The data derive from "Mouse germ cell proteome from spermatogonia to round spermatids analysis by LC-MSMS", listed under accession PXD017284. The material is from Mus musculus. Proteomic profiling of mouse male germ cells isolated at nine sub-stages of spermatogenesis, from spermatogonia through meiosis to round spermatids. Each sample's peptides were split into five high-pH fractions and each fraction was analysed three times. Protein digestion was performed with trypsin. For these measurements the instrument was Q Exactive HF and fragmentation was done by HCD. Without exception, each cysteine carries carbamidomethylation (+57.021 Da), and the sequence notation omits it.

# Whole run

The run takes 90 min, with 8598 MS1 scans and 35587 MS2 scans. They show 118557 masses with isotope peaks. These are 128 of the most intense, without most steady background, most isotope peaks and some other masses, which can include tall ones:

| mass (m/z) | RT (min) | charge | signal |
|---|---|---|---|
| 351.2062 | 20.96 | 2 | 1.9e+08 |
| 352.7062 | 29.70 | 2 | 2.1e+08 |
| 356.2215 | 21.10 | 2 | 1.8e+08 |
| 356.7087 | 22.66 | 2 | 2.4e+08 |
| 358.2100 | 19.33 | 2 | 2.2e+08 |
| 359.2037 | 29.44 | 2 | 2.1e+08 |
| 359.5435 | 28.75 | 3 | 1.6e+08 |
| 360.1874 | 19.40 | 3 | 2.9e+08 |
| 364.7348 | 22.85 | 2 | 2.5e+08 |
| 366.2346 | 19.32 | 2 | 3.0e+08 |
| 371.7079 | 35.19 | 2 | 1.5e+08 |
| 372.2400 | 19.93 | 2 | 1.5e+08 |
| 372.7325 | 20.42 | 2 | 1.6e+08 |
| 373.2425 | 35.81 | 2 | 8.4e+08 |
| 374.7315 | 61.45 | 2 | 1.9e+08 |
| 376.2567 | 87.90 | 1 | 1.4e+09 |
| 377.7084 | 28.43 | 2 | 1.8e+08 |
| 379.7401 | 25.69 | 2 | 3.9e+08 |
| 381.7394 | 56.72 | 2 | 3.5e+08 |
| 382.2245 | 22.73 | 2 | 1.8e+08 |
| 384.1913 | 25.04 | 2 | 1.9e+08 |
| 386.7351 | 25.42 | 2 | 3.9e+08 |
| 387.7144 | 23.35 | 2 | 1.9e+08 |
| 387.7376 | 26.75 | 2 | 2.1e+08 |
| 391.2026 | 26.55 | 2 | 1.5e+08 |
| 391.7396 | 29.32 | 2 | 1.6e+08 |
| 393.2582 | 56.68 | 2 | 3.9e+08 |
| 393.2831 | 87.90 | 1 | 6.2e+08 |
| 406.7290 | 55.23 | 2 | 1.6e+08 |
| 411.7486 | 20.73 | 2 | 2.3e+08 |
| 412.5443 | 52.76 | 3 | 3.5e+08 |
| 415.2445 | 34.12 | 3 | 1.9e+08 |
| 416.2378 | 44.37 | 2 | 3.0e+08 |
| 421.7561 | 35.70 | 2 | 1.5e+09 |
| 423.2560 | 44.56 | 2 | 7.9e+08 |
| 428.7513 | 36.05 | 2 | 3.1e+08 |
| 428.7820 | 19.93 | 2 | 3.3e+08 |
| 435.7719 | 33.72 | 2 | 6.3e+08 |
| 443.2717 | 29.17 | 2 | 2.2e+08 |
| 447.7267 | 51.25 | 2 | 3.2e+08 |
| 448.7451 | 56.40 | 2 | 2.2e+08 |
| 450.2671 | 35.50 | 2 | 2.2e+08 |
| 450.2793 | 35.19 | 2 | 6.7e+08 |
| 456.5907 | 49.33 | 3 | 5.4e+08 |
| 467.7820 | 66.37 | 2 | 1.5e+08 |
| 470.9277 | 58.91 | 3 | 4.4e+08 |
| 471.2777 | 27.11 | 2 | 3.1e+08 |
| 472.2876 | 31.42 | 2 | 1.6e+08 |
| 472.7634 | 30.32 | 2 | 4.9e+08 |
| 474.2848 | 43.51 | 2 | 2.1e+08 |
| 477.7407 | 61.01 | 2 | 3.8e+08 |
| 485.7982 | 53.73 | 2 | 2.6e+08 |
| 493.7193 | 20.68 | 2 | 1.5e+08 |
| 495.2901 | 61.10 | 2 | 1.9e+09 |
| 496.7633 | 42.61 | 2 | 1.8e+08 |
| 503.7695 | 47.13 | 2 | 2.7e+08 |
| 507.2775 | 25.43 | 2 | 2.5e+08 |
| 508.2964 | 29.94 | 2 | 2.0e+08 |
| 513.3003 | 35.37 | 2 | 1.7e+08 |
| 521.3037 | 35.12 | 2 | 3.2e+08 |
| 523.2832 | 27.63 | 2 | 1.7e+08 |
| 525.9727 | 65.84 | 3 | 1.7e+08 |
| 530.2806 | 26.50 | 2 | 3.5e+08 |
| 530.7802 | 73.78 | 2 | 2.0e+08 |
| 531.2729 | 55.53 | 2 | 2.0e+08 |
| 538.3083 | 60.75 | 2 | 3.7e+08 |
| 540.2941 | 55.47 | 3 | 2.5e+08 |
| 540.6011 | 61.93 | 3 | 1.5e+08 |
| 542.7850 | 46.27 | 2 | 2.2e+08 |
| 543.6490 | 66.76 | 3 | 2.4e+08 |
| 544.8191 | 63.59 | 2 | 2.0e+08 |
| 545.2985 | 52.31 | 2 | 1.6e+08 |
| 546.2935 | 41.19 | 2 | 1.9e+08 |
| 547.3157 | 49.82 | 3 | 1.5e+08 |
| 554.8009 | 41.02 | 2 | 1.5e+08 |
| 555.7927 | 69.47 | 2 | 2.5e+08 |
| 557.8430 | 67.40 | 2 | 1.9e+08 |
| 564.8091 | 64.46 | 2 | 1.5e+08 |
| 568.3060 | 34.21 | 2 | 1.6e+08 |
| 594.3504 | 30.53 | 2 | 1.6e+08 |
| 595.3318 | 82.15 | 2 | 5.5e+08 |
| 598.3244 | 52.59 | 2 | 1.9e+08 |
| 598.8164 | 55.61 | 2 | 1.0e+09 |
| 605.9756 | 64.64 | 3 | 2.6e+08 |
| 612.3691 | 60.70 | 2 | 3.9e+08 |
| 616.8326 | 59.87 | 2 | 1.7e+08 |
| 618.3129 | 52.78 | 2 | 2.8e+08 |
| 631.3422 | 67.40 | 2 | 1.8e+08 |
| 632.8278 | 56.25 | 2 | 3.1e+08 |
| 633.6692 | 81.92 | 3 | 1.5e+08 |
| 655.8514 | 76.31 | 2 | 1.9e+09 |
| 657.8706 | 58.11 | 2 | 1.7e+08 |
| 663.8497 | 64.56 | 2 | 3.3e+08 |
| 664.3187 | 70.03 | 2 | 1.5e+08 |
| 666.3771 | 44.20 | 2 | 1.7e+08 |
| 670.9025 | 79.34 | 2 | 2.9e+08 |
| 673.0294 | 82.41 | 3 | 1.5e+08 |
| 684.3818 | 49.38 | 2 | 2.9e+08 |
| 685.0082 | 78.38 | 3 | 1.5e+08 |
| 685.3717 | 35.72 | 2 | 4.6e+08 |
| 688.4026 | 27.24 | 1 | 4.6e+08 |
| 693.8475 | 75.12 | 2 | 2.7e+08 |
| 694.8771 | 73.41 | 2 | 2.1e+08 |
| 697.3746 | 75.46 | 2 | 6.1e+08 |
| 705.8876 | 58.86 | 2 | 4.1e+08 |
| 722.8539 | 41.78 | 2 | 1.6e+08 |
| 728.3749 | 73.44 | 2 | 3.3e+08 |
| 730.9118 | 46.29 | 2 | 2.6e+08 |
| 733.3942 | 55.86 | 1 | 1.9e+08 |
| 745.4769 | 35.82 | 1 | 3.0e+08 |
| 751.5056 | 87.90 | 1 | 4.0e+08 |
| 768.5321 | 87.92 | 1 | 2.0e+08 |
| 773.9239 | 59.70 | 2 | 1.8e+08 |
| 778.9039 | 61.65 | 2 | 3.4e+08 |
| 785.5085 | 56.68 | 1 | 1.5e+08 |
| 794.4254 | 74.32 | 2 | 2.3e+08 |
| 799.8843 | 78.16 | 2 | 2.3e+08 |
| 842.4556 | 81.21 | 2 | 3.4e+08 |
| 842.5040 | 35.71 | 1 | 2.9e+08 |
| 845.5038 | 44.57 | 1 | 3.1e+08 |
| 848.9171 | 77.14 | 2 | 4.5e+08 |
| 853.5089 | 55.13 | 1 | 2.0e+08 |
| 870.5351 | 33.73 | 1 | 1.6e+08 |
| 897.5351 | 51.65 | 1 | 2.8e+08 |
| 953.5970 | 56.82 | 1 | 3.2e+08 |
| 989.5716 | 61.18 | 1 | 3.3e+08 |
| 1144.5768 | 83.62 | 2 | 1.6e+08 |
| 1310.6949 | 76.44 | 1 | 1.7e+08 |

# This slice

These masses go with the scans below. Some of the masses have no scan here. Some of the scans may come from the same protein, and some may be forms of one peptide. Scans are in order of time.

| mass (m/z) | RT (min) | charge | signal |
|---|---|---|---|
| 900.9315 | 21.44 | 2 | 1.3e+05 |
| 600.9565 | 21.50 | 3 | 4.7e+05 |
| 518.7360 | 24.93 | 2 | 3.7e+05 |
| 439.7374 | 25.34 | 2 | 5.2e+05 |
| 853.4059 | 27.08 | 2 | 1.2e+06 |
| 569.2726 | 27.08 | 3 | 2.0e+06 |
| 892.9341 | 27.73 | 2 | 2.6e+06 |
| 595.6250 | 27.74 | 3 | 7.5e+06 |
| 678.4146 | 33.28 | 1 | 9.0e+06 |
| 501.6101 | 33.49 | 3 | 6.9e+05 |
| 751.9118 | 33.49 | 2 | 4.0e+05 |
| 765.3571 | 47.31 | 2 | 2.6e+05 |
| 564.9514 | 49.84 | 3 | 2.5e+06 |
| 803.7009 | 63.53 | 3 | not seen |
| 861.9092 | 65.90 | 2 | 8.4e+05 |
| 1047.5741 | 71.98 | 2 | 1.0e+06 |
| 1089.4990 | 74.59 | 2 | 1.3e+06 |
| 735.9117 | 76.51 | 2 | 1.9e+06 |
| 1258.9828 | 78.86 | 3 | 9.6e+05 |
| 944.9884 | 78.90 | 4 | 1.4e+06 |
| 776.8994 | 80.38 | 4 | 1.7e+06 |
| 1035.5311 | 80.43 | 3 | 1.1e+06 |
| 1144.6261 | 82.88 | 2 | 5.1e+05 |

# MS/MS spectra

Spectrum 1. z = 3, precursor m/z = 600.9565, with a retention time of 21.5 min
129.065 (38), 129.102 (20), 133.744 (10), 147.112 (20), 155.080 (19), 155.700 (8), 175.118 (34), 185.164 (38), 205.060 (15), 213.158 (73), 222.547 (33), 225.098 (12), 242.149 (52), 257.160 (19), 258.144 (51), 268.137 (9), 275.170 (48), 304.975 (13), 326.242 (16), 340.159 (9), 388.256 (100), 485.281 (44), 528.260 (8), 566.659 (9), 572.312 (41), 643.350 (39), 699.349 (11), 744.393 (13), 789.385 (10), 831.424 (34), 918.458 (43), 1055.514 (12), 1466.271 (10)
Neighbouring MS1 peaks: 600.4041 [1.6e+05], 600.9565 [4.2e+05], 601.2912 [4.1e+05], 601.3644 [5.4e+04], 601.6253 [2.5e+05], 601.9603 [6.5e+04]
Identified fragments: 129.065 (b2+) | 175.118 (y1+) | 340.159 (b5-CH4SO+) | 485.281 (y4+) | 528.260 (y10++) | 572.312 (y5+) | 643.350 (y6+) | 699.349 (y13++) | 744.393 (y7+) | 831.424 (y8+) | 918.458 (y9+) | 1055.514 (y10+)
First choice: AGAGM[Oxidation]ITQHSSTASPVNR
Assignment confidence: 99%
Source protein: SAFB-like transcription modulator (Sltm, Q8CH25)

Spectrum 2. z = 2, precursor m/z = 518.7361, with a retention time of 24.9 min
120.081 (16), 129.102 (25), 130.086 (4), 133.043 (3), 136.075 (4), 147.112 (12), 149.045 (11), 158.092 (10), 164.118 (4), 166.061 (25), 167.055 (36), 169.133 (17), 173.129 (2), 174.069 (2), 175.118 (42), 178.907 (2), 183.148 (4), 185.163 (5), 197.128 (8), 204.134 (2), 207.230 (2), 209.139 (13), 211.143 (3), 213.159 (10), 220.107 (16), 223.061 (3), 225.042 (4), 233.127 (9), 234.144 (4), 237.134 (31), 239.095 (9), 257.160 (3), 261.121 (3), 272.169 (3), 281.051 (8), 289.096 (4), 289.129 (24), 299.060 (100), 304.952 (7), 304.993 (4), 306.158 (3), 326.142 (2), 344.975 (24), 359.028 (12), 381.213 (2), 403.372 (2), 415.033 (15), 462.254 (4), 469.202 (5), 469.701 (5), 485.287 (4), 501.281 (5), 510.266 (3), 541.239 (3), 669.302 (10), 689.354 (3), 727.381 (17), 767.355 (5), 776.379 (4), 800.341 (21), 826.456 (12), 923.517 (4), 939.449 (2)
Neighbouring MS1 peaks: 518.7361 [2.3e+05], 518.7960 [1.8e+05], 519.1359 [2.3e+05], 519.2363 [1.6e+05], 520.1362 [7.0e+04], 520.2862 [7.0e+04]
Identified fragments: 120.081 (imm(F)) | 129.102 (y1-H2O+) | 130.086 (y1-NH3+) | 133.043 (imm(C(cam))) | 147.112 (y1+) | 209.139 (a2+) | 234.144 (y2+) | 237.134 (b2+) | 381.213 (y3+) | 469.202 (y8++) | 469.701 (y8++ M+1) | 541.239 (y4+) | 669.302 (y6+) | 800.341 (y7+)
First choice: VHMGACFSK
Assignment confidence: 99%
Source protein: Mitogen-activated protein kinase kinase kinase kinase 2 (Map4k2, Q61161) (or a close relative)

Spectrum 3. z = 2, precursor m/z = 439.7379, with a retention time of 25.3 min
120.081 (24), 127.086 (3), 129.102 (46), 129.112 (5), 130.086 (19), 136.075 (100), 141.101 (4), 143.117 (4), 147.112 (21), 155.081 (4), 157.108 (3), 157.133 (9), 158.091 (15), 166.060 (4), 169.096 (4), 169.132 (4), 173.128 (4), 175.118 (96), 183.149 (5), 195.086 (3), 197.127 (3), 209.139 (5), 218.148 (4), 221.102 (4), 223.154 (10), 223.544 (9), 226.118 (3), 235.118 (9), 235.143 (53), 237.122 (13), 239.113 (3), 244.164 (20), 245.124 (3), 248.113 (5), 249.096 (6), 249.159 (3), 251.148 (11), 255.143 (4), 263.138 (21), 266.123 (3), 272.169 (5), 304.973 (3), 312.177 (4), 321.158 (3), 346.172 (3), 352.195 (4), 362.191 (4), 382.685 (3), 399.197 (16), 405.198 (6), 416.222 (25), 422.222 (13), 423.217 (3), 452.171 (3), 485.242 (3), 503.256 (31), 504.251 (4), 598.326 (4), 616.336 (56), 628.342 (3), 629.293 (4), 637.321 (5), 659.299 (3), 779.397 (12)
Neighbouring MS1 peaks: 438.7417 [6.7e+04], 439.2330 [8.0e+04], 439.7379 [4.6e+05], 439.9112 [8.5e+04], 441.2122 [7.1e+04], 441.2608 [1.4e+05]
Identified fragments: 127.086 (int(PG-CO)) | 129.112 (imm(R)) | 136.075 (imm(Y)) | 155.081 (int(PG)) | 157.108 (y1-H2O+) | 158.091 (y1-NH3+) | 175.118 (y1+) | 235.143 (a2+) | 245.124 (b2-H2O+) | 263.138 (b2+) | 399.197 (y4-NH3+) | 416.222 (y4+) | 485.242 (y5-H2O+) | 503.256 (y5+) | 598.326 (y6-H2O+) | 616.336 (y6+) | 779.397 (y7+)
First choice: VYLSPGSR
Assignment confidence: 99%
Source protein: Cyclin-dependent kinase inhibitor 1 (Cdkn1a, P39689)

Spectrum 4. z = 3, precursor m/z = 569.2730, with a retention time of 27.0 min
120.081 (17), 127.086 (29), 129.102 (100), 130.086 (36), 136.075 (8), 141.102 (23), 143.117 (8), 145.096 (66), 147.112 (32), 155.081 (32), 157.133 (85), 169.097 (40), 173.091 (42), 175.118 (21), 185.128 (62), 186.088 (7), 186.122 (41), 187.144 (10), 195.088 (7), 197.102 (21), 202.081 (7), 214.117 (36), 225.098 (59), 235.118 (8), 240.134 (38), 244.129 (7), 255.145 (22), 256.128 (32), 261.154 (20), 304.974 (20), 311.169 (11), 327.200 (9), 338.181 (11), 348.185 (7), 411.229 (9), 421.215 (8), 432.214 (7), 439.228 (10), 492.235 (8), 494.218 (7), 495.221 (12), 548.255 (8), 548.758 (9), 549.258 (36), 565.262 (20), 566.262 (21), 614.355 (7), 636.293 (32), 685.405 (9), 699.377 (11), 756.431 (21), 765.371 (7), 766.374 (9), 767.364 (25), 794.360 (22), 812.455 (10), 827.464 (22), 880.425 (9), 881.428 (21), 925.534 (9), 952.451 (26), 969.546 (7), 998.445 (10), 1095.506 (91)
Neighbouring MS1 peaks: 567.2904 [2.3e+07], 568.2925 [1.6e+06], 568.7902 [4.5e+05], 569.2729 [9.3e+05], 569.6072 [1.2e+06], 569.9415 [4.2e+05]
Identified fragments: 120.081 (imm(F)) | 129.102 (y1-H2O+) | 130.086 (y1-NH3+) | 145.096 (a2+) | 147.112 (y1+) | 155.081 (b2-H2O+) | 173.091 (b2+) | 202.081 (int(SGG)) | 244.129 (y2-NH3+) | 256.128 (b3-H2O+) | 261.154 (y2+) | 338.181 (int(LSH)) | 348.185 (y3+) | 439.228 (int(TLSH)) | 492.235 (y5+) | 548.255 (y12++) | 548.758 (y12++ M+1) | 549.258 (y6+) | 636.293 (y7+) | 767.364 (y16++) | 794.360 (y9+) | 998.445 (y11+) | 1095.506 (y12+)
First choice: ATTLSHPGFGTSGGSSNK
Assignment confidence: 99%
Source protein: Bromodomain-containing protein 2 (Brd2, Q7JJ13)

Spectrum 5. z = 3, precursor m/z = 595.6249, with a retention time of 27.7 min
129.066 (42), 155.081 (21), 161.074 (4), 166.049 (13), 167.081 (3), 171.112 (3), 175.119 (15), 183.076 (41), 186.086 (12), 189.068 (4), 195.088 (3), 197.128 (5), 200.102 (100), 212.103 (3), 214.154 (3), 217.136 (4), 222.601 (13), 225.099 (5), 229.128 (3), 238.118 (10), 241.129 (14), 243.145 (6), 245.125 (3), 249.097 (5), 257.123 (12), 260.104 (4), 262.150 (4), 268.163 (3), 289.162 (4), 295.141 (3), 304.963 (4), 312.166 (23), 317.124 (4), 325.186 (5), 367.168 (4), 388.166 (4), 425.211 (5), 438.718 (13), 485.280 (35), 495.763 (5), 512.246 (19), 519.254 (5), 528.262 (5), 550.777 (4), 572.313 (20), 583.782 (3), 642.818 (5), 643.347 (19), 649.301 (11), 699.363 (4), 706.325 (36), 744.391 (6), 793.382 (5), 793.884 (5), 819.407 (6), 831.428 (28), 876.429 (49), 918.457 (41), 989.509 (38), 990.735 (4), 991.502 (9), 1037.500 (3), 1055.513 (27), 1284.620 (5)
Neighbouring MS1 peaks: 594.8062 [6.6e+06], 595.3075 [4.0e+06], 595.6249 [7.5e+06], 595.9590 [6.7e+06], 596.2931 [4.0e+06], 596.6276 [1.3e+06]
Relative to scan 1, the neutral mass is about 15.99 Da lighter. Recurring here: that scan's y5+, y6+, y7+, y8+, y9+, y10+, y10++ and y13++.
Identified fragments: 129.066 (b2+) | 161.074 (int(GM-CO)) | 175.119 (y1+) | 186.086 (int(GAG)) | 189.068 (int(GM)) | 197.128 (int(PV)) | 200.102 (b3+) | 225.099 (int(HS)) | 229.128 (a4+) | 243.145 (y4++) | 257.123 (b4+) | 260.104 (int(AGM)) | 289.162 (y2+) | 317.124 (int(GAGM)) | 367.168 (int(TQH)) | 388.166 (b5+) | 425.211 (b9-H2O++) | 485.280 (y4+) | 519.254 (y10-H2O++) | 528.262 (y10++) | 572.313 (y5+) | 583.782 (y11-NH3++) | 642.818 (y12++) | 643.347 (y6+) | 699.363 (y13++) | 744.391 (y7+) | 793.382 (y15++) | 793.884 (y15++ M+1) | 831.428 (y8+) | 918.457 (y9+) | 1037.500 (y10-H2O+) | 1055.513 (y10+) | 1284.620 (y12+)
First choice: AGAGMITQHSSTASPVNR
Assignment confidence: 99%
Source protein: SAFB-like transcription modulator (Sltm, Q8CH25)

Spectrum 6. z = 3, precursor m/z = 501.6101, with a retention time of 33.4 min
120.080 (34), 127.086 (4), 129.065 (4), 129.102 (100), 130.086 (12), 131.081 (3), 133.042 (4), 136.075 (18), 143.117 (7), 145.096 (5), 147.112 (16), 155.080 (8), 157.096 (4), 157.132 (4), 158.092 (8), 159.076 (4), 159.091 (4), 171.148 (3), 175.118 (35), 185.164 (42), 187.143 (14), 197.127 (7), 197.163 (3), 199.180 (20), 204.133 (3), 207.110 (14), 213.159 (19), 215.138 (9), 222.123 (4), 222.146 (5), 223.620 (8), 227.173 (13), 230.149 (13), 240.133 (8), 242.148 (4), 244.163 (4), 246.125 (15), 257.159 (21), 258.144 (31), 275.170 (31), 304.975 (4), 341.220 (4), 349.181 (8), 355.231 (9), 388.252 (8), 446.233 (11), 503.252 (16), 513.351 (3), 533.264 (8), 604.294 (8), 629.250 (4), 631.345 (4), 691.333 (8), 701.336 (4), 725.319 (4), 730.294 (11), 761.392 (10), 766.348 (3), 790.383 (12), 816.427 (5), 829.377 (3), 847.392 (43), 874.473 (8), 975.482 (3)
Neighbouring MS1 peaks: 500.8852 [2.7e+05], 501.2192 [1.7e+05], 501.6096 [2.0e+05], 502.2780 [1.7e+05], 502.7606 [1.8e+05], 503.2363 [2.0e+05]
Identified fragments: 129.102 (y1-H2O+) | 130.086 (y1-NH3+) | 147.112 (y1+) | 185.164 (a2+) | 204.133 (y2+) | 213.159 (b2+) | 829.377 (y8-H2O+) | 847.392 (y8+) | 975.482 (y9+)
First choice: VLITTKPQEMGTGK
Assignment confidence: 90%
Source protein: tRNA dimethylallyltransferase (Trit1, Q80UN9)

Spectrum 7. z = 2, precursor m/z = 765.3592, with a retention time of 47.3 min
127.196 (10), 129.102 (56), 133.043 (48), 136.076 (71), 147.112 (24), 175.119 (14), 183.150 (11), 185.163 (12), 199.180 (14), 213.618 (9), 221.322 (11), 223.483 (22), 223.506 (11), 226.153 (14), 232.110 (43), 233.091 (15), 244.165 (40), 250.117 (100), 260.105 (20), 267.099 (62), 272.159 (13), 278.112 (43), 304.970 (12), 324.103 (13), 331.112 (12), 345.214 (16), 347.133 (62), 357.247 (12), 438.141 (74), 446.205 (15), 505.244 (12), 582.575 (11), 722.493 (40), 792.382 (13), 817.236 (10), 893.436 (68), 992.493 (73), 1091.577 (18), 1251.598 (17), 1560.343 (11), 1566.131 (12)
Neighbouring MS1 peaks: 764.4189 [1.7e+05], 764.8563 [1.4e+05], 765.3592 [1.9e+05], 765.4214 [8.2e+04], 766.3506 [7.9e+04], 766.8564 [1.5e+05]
Identified fragments: 129.102 (y1-H2O+) | 133.043 (imm(C(cam))) | 136.076 (imm(Y)) | 147.112 (y1+) | 226.153 (y2-H2O+) | 244.165 (y2+) | 250.117 (a2+) | 260.105 (b2-H2O+) | 278.112 (b2+) | 324.103 (int(YC)) | 345.214 (y3+) | 438.141 (b3+) | 505.244 (y4+) | 792.382 (y7+) | 893.436 (y8+) | 992.493 (y9+) | 1091.577 (y10+) | 1251.598 (y11+)
First choice: NYCVVTSSICTPK at M+1
Assignment confidence: 99%
Source protein: Fidgetin-like protein 1 (Fignl1, Q8BPY9)

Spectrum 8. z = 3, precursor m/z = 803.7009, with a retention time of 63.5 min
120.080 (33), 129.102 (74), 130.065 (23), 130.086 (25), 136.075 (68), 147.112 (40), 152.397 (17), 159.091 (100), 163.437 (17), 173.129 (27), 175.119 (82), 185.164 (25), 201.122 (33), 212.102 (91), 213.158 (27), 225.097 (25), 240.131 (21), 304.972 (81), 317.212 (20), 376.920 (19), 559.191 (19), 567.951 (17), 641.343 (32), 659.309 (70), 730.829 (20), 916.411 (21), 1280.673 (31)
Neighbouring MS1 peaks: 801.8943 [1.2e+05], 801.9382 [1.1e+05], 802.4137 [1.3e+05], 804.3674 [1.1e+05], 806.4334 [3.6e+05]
Identified fragments: no ion series assigned
First choice: unassigned

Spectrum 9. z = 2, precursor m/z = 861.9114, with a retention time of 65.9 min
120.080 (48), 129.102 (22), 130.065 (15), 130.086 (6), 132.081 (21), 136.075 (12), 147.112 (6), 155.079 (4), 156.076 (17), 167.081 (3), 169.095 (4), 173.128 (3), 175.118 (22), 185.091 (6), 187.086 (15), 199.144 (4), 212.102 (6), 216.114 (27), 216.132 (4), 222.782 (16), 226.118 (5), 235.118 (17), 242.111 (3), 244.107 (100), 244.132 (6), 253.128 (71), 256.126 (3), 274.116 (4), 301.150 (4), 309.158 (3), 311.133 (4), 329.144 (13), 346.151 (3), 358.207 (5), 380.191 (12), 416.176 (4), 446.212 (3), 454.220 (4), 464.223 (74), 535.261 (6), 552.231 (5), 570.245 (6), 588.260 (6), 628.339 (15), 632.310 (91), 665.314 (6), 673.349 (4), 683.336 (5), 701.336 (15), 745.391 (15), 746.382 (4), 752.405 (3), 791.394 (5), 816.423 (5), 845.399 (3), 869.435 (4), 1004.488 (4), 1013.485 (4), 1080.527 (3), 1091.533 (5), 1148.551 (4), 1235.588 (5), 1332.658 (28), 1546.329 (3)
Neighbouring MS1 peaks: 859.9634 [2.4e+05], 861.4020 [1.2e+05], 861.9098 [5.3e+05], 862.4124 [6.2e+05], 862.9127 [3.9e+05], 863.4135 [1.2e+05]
Identified fragments: 120.080 (imm(F)) | 156.076 (y1+) | 167.081 (int(PS-H2O)) | 169.095 (int(PA)) | 185.091 (int(PS)) | 212.102 (int(PN)) | 216.114 (a2+) | 235.118 (y2-H2O+) | 242.111 (int(PSG)) | 244.107 (b2+) | 253.128 (y2+) | 329.144 (int(PSGS)) | 380.191 (int(PAPN)) | 416.176 (int(PSGSS)) | 446.212 (y4-H2O+) | 464.223 (y4+) | 535.261 (y5+) | 632.310 (y6+) | 745.391 (y7+) | 816.423 (y8+) | 1091.533 (b11+) | 1148.551 (y12+) | 1235.588 (y13+) | 1332.658 (y14+)
First choice: GWFPSGSSTALPAPNPH
Assignment confidence: 99%
Source protein: Putative monooxygenase p33MONOX (P33monox, Q9DBN4)

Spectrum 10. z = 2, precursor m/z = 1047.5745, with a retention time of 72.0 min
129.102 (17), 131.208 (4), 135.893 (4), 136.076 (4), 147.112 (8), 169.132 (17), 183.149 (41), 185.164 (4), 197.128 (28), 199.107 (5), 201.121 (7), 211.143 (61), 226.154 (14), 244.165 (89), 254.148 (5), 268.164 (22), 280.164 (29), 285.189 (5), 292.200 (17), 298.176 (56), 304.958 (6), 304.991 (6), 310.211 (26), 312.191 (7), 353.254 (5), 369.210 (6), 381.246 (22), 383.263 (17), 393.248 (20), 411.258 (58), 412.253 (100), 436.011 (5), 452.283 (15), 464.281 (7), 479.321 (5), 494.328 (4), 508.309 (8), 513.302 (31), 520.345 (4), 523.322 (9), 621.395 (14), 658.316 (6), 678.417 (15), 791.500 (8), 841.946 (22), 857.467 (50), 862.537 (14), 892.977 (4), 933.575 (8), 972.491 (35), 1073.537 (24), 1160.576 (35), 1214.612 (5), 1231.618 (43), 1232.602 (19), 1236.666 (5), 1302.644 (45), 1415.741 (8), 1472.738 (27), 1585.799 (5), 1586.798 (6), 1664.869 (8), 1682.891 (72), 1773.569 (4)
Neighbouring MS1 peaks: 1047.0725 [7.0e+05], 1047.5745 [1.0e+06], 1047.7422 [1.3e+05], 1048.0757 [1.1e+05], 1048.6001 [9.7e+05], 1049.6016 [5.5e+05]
Identified fragments: 129.102 (y1-H2O+) | 147.112 (y1+) | 169.132 (int(PV-CO)) | 183.149 (a2+) | 197.128 (int(PV)) | 199.107 (int(TP)) | 201.121 (int(VT)) | 211.143 (b2+) | 226.154 (y2-H2O+) | 244.165 (y2+) | 268.164 (int(PLG)) | 292.200 (b3-H2O+) | 298.176 (y3-NH3+) | 310.211 (b3+) | 312.191 (int(TPL)) | 369.210 (int(TPLG)) | 381.246 (int(PLGL)) | 383.263 (a4+) | 393.248 (b4-H2O+) | 411.258 (b4+) | 412.253 (y4+) | 452.283 (int(PLGLA)) | 508.309 (b5+) | 513.302 (y5+) | 523.322 (int(PLGLAA)) | 621.395 (b6+) | 678.417 (b7+) | 791.500 (b8+) | 841.946 (y18++) | 857.467 (y9+) | 862.537 (b9+) | 933.575 (b10+) | 972.491 (y10+) | 1073.537 (y11+) | 1160.576 (y12+) | 1231.618 (y13+) | 1236.666 (b13+) | 1302.644 (y14+) | 1415.741 (y15+) | 1664.869 (b18-NH3+) | 1682.891 (y18+)
First choice: LPVTPLGLAASTN[Deamidated]GSSITPAPK at M+1
Assignment confidence: 90%
Source protein: AT-rich interactive domain-containing protein 3A (Arid3a, Q62431)

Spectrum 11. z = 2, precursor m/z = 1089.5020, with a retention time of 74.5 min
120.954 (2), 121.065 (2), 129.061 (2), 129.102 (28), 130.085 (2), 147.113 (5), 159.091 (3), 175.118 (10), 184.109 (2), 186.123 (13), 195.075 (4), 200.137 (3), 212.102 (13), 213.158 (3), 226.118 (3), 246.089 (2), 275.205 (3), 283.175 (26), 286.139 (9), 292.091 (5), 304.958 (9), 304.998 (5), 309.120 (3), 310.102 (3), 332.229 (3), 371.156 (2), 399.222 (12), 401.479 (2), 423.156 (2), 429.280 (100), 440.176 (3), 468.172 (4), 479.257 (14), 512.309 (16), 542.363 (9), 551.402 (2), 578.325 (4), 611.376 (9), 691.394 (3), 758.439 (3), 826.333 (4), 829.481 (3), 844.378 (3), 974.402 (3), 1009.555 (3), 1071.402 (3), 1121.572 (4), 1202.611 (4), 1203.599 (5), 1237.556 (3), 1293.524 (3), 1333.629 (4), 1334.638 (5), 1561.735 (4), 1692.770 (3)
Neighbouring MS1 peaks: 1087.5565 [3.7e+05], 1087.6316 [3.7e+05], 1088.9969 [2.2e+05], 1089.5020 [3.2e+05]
Identified fragments: no ion series assigned
First choice: unidentified

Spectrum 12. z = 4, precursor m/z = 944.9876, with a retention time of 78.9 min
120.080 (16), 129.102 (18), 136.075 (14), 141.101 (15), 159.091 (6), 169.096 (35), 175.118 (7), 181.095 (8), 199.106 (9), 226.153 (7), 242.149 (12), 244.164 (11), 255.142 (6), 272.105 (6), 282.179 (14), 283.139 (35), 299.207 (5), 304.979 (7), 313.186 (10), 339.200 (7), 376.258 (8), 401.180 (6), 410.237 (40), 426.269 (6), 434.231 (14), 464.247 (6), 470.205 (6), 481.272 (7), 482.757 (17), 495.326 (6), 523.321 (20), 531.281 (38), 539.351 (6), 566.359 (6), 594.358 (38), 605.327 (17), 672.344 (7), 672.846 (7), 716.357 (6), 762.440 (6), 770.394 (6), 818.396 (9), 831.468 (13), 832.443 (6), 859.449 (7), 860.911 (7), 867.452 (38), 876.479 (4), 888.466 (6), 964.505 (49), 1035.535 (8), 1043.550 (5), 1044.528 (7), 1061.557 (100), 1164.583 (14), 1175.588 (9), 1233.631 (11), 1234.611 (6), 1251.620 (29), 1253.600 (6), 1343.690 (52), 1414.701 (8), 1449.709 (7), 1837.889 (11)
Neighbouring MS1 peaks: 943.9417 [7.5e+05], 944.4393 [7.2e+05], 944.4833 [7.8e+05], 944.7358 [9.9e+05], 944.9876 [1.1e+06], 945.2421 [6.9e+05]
Identified fragments: 120.080 (imm(F)) | 129.102 (y1-H2O+) | 136.075 (imm(Y)) | 141.101 (int(PA-CO)) | 169.096 (int(PA)) | 181.095 (int(PT-H2O)) | 199.106 (int(PT)) | 226.153 (b2+) | 242.149 (int(LQ)) | 244.164 (y2+) | 282.179 (int(PAL)) | 283.139 (int(PAN)) | 313.186 (b3+) | 401.180 (int(PTMA)) | 410.237 (int(PALQ)) | 426.269 (b4+) | 434.231 (y8++) | 482.757 (y9++) | 523.321 (int(PALQL)) | 531.281 (y10++) | 539.351 (b5+) | 594.358 (int(PALQLA)) | 672.344 (y13++) | 672.846 (y13++ M+1) | 716.357 (b13-H2O++) | 770.394 (y7+) | 831.468 (b7+) | 860.911 (b16-H2O++) | 867.452 (y8+) | 876.479 (y17-NH3++) | 888.466 (b8+) | 964.505 (y9+) | 1035.535 (b9+) | 1043.550 (y10-H2O+) | 1044.528 (y10-NH3+) | 1061.557 (y10+) | 1164.583 (b10+) | 1175.588 (y11+) | 1234.611 (b11-NH3+) | 1251.620 (b11+) | 1343.690 (y13+) | 1414.701 (y14+) | 1449.709 (b13+) | 1837.889 (b17+)
First choice: KPSLLYEGFESPTMASVPALQLAPANPPPPEVSNPK at M+3
Assignment confidence: 98%
Source protein: Bromodomain-containing protein 2 (Brd2, Q7JJ13)

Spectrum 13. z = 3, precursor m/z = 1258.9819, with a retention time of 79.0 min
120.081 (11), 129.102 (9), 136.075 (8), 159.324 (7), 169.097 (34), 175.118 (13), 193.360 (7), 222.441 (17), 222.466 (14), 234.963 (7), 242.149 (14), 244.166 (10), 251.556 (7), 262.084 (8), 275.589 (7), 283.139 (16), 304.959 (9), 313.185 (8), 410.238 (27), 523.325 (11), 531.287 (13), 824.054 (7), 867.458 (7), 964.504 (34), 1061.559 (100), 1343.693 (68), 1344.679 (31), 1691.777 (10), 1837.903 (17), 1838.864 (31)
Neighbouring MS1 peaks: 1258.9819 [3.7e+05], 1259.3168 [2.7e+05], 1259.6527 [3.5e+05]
Identified fragments: 120.081 (imm(F)) | 129.102 (y1-H2O+) | 136.075 (imm(Y)) | 169.097 (int(PA)) | 242.149 (int(LQ)) | 244.166 (y2+) | 283.139 (int(PAN)) | 313.185 (b3+) | 410.238 (int(PALQ)) | 523.325 (int(PALQL)) | 531.287 (y10++) | 867.458 (y8+) | 964.504 (y9+) | 1061.559 (y10+) | 1343.693 (y13+) | 1837.903 (b17+)
First choice: KPSLLYEGFESPTMASVPALQLAPANPPPPEVSNPK at M+1
Assignment confidence: 60%
Not ruled out: none of these (confidence 40%)
Source protein: Bromodomain-containing protein 2 (Brd2, Q7JJ13), if the peptide is right

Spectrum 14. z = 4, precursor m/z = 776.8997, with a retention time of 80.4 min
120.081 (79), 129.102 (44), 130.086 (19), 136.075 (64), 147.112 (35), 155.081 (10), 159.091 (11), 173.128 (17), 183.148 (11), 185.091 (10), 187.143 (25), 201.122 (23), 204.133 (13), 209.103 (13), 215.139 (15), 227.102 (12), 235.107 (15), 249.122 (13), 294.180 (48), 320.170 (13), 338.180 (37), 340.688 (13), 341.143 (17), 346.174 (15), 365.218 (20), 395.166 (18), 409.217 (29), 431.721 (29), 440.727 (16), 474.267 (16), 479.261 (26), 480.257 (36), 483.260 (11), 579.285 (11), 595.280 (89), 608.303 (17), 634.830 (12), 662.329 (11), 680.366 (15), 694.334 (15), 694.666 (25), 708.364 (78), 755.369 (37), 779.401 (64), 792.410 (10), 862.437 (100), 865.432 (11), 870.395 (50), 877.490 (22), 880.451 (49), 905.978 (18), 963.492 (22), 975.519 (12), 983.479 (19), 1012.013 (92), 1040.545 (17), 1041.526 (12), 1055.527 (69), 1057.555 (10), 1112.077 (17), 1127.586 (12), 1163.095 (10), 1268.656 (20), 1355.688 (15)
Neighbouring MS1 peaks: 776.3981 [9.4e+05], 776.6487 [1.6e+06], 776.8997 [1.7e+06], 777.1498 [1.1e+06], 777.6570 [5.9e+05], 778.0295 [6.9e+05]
Identified fragments: 120.081 (imm(F)) | 129.102 (y1-H2O+) | 130.086 (y1-NH3+) | 136.075 (imm(Y)) | 147.112 (y1+) | 173.128 (a2+) | 185.091 (int(SP)) | 187.143 (int(TI-CO)) | 201.122 (b2+) | 209.103 (int(HA)) | 215.139 (int(TI)) | 235.107 (int(AY)) | 294.180 (y2+) | 320.170 (b3-H2O+) | 338.180 (b3+) | 341.143 (int(PDQ)) | 365.218 (y3+) | 395.166 (int(HAAD)) | 409.217 (b4+) | 431.721 (b9-H2O++) | 440.727 (b9++) | 479.261 (y4+) | 480.257 (b5+) | 595.280 (b6+) | 608.303 (y5+) | 680.366 (a7+) | 708.364 (b7+) | 755.369 (y6+) | 779.401 (b8+) | 792.410 (y13++) | 862.437 (b9-H2O+) | 870.395 (y7+) | 880.451 (b9+) | 905.978 (y15++) | 963.492 (y16++) | 975.519 (b10-H2O+) | 983.479 (y8+) | 1012.013 (y17++) | 1055.527 (y18++) | 1112.077 (y19++)
First choice: SLHAADIATISPDQVRPIAYIDFENAFK at M+2
Assignment confidence: 99%
Source protein: Fidgetin-like protein 1 (Fignl1, Q8BPY9)

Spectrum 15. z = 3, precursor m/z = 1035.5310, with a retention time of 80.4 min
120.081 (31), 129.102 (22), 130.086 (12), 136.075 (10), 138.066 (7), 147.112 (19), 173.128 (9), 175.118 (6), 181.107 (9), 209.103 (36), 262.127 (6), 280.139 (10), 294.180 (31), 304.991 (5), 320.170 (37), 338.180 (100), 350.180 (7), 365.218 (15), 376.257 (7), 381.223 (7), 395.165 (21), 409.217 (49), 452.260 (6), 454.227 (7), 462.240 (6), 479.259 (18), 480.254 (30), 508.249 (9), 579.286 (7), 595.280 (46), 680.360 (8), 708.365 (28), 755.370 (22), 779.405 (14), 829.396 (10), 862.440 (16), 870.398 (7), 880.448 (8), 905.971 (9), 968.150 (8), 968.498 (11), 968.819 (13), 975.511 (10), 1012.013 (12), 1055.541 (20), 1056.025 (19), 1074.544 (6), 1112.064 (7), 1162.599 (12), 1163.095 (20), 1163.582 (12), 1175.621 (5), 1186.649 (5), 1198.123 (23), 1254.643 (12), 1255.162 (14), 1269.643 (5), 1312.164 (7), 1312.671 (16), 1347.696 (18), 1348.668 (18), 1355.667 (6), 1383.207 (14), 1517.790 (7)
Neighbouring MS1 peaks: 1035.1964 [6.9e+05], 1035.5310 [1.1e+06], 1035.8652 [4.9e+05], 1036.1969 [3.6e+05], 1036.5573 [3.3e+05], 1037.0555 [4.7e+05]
Identified fragments: 120.081 (imm(F)) | 129.102 (y1-H2O+) | 130.086 (y1-NH3+) | 136.075 (imm(Y)) | 147.112 (y1+) | 173.128 (a2+) | 181.107 (int(HA-CO)) | 209.103 (int(HA)) | 280.139 (int(HAA)) | 294.180 (y2+) | 320.170 (b3-H2O+) | 338.180 (b3+) | 365.218 (y3+) | 381.223 (a4+) | 395.165 (int(HAAD)) | 409.217 (b4+) | 452.260 (a5+) | 462.240 (b5-H2O+) | 479.259 (y4+) | 480.254 (b5+) | 595.280 (b6+) | 708.365 (b7+) | 755.370 (y6+) | 779.405 (b8+) | 862.440 (b9-H2O+) | 870.398 (y7+) | 880.448 (b9+) | 905.971 (y15++) | 975.511 (b10-H2O+) | 1012.013 (y17++) | 1055.541 (y18++) | 1112.064 (y19++) | 1162.599 (y20++) | 1163.095 (y20++ M+1) | 1198.123 (y21++) | 1254.643 (y22++) | 1312.164 (y23++) | 1312.671 (b24++) | 1347.696 (y24++) | 1383.207 (y25++)
First choice: SLHAADIATISPDQVRPIAYIDFENAFK at M+2
Assignment confidence: 99%
Source protein: Fidgetin-like protein 1 (Fignl1, Q8BPY9)

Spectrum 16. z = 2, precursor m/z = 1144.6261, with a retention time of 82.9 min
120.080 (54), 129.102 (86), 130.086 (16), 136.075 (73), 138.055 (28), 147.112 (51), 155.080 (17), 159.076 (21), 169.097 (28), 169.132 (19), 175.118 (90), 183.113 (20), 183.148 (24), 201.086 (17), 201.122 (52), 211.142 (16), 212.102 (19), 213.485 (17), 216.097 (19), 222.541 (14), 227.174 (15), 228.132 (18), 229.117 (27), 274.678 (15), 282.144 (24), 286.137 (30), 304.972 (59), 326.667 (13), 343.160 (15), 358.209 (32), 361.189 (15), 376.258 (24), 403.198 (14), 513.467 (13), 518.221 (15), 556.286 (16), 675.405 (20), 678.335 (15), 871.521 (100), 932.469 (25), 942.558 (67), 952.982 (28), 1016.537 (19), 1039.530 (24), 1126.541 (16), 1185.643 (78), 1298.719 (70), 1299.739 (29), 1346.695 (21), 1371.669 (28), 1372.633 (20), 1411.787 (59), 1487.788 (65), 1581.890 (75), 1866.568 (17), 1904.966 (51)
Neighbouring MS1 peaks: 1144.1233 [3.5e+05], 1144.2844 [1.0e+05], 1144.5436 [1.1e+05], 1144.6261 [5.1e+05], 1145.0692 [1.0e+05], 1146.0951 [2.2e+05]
Identified fragments: 129.102 (y1-H2O+) | 130.086 (y1-NH3+) | 136.075 (imm(Y)) | 147.112 (y1+) | 201.122 (a2+) | 228.132 (int(GIG)) | 229.117 (b2+) | 286.137 (b3+) | 518.221 (b5-H2O+) | 675.405 (y6+) | 871.521 (y8+) | 942.558 (y9+) | 1185.643 (y11+) | 1298.719 (y12+) | 1411.787 (y13+) | 1581.890 (y15+)
First choice: EVGYSGIGLLLNEAPVNTSLIK at M+1
Assignment confidence: 90%
Source protein: Neurobeachin like 1 (Nbeal1, E9PYP2)

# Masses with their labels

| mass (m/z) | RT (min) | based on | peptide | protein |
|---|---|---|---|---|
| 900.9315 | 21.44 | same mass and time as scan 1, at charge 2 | AGAGM[Oxidation]ITQHSSTASPVNR | Sltm |
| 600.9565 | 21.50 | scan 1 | AGAGM[Oxidation]ITQHSSTASPVNR | Sltm |
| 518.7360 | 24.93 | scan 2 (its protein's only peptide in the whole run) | VHMGACFSK | Map4k2 (or a close relative) (rests on one peptide) |
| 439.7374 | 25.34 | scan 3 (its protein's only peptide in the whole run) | VYLSPGSR | Cdkn1a (rests on one peptide) |
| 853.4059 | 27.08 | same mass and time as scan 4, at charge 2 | ATTLSHPGFGTSGGSSNK | Brd2 |
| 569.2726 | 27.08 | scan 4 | ATTLSHPGFGTSGGSSNK | Brd2 |
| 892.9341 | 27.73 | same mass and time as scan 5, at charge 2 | AGAGMITQHSSTASPVNR | Sltm |
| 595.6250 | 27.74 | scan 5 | AGAGMITQHSSTASPVNR | Sltm |
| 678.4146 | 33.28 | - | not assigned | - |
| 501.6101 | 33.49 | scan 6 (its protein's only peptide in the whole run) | VLITTKPQEMGTGK | Trit1 (rests on one peptide) |
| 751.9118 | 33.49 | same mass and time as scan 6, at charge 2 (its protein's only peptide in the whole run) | VLITTKPQEMGTGK | Trit1 (rests on one peptide) |
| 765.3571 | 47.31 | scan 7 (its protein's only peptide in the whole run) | NYCVVTSSICTPK at M+1 | Fignl1 (rests on one peptide) |
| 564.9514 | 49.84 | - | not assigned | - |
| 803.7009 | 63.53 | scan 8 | not assigned | - |
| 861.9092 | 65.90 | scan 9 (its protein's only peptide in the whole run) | GWFPSGSSTALPAPNPH | P33monox (rests on one peptide) |
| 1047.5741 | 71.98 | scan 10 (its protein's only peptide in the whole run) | LPVTPLGLAASTN[Deamidated]GSSITPAPK at M+1 | Arid3a (rests on one peptide) |
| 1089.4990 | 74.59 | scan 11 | not assigned | - |
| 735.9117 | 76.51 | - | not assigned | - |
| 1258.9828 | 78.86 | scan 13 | KPSLLYEGFESPTMASVPALQLAPANPPPPEVSNPK at M+1 (uncertain) | Brd2, if the peptide is right |
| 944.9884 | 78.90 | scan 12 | KPSLLYEGFESPTMASVPALQLAPANPPPPEVSNPK at M+3 | Brd2 |
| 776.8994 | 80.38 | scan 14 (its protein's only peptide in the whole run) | SLHAADIATISPDQVRPIAYIDFENAFK at M+2 | Fignl1 (rests on one peptide) |
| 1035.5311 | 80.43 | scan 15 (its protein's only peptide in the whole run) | SLHAADIATISPDQVRPIAYIDFENAFK at M+2 | Fignl1 (rests on one peptide) |
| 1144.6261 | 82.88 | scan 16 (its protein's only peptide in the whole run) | EVGYSGIGLLLNEAPVNTSLIK at M+1 | Nbeal1 (rests on one peptide) |

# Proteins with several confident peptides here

- Scans 4 and 12: 2 peptides of Bromodomain-containing protein 2 (Brd2, Q7JJ13). These scans cover residues 34-69 and 595-612 of its 798 residues. Scan 13 may belong here too.
- Scans 7, 14 and 15: 2 peptides of Fidgetin-like protein 1 (Fignl1, Q8BPY9). These scans cover residues 23-35 and 631-658 of its 683 residues.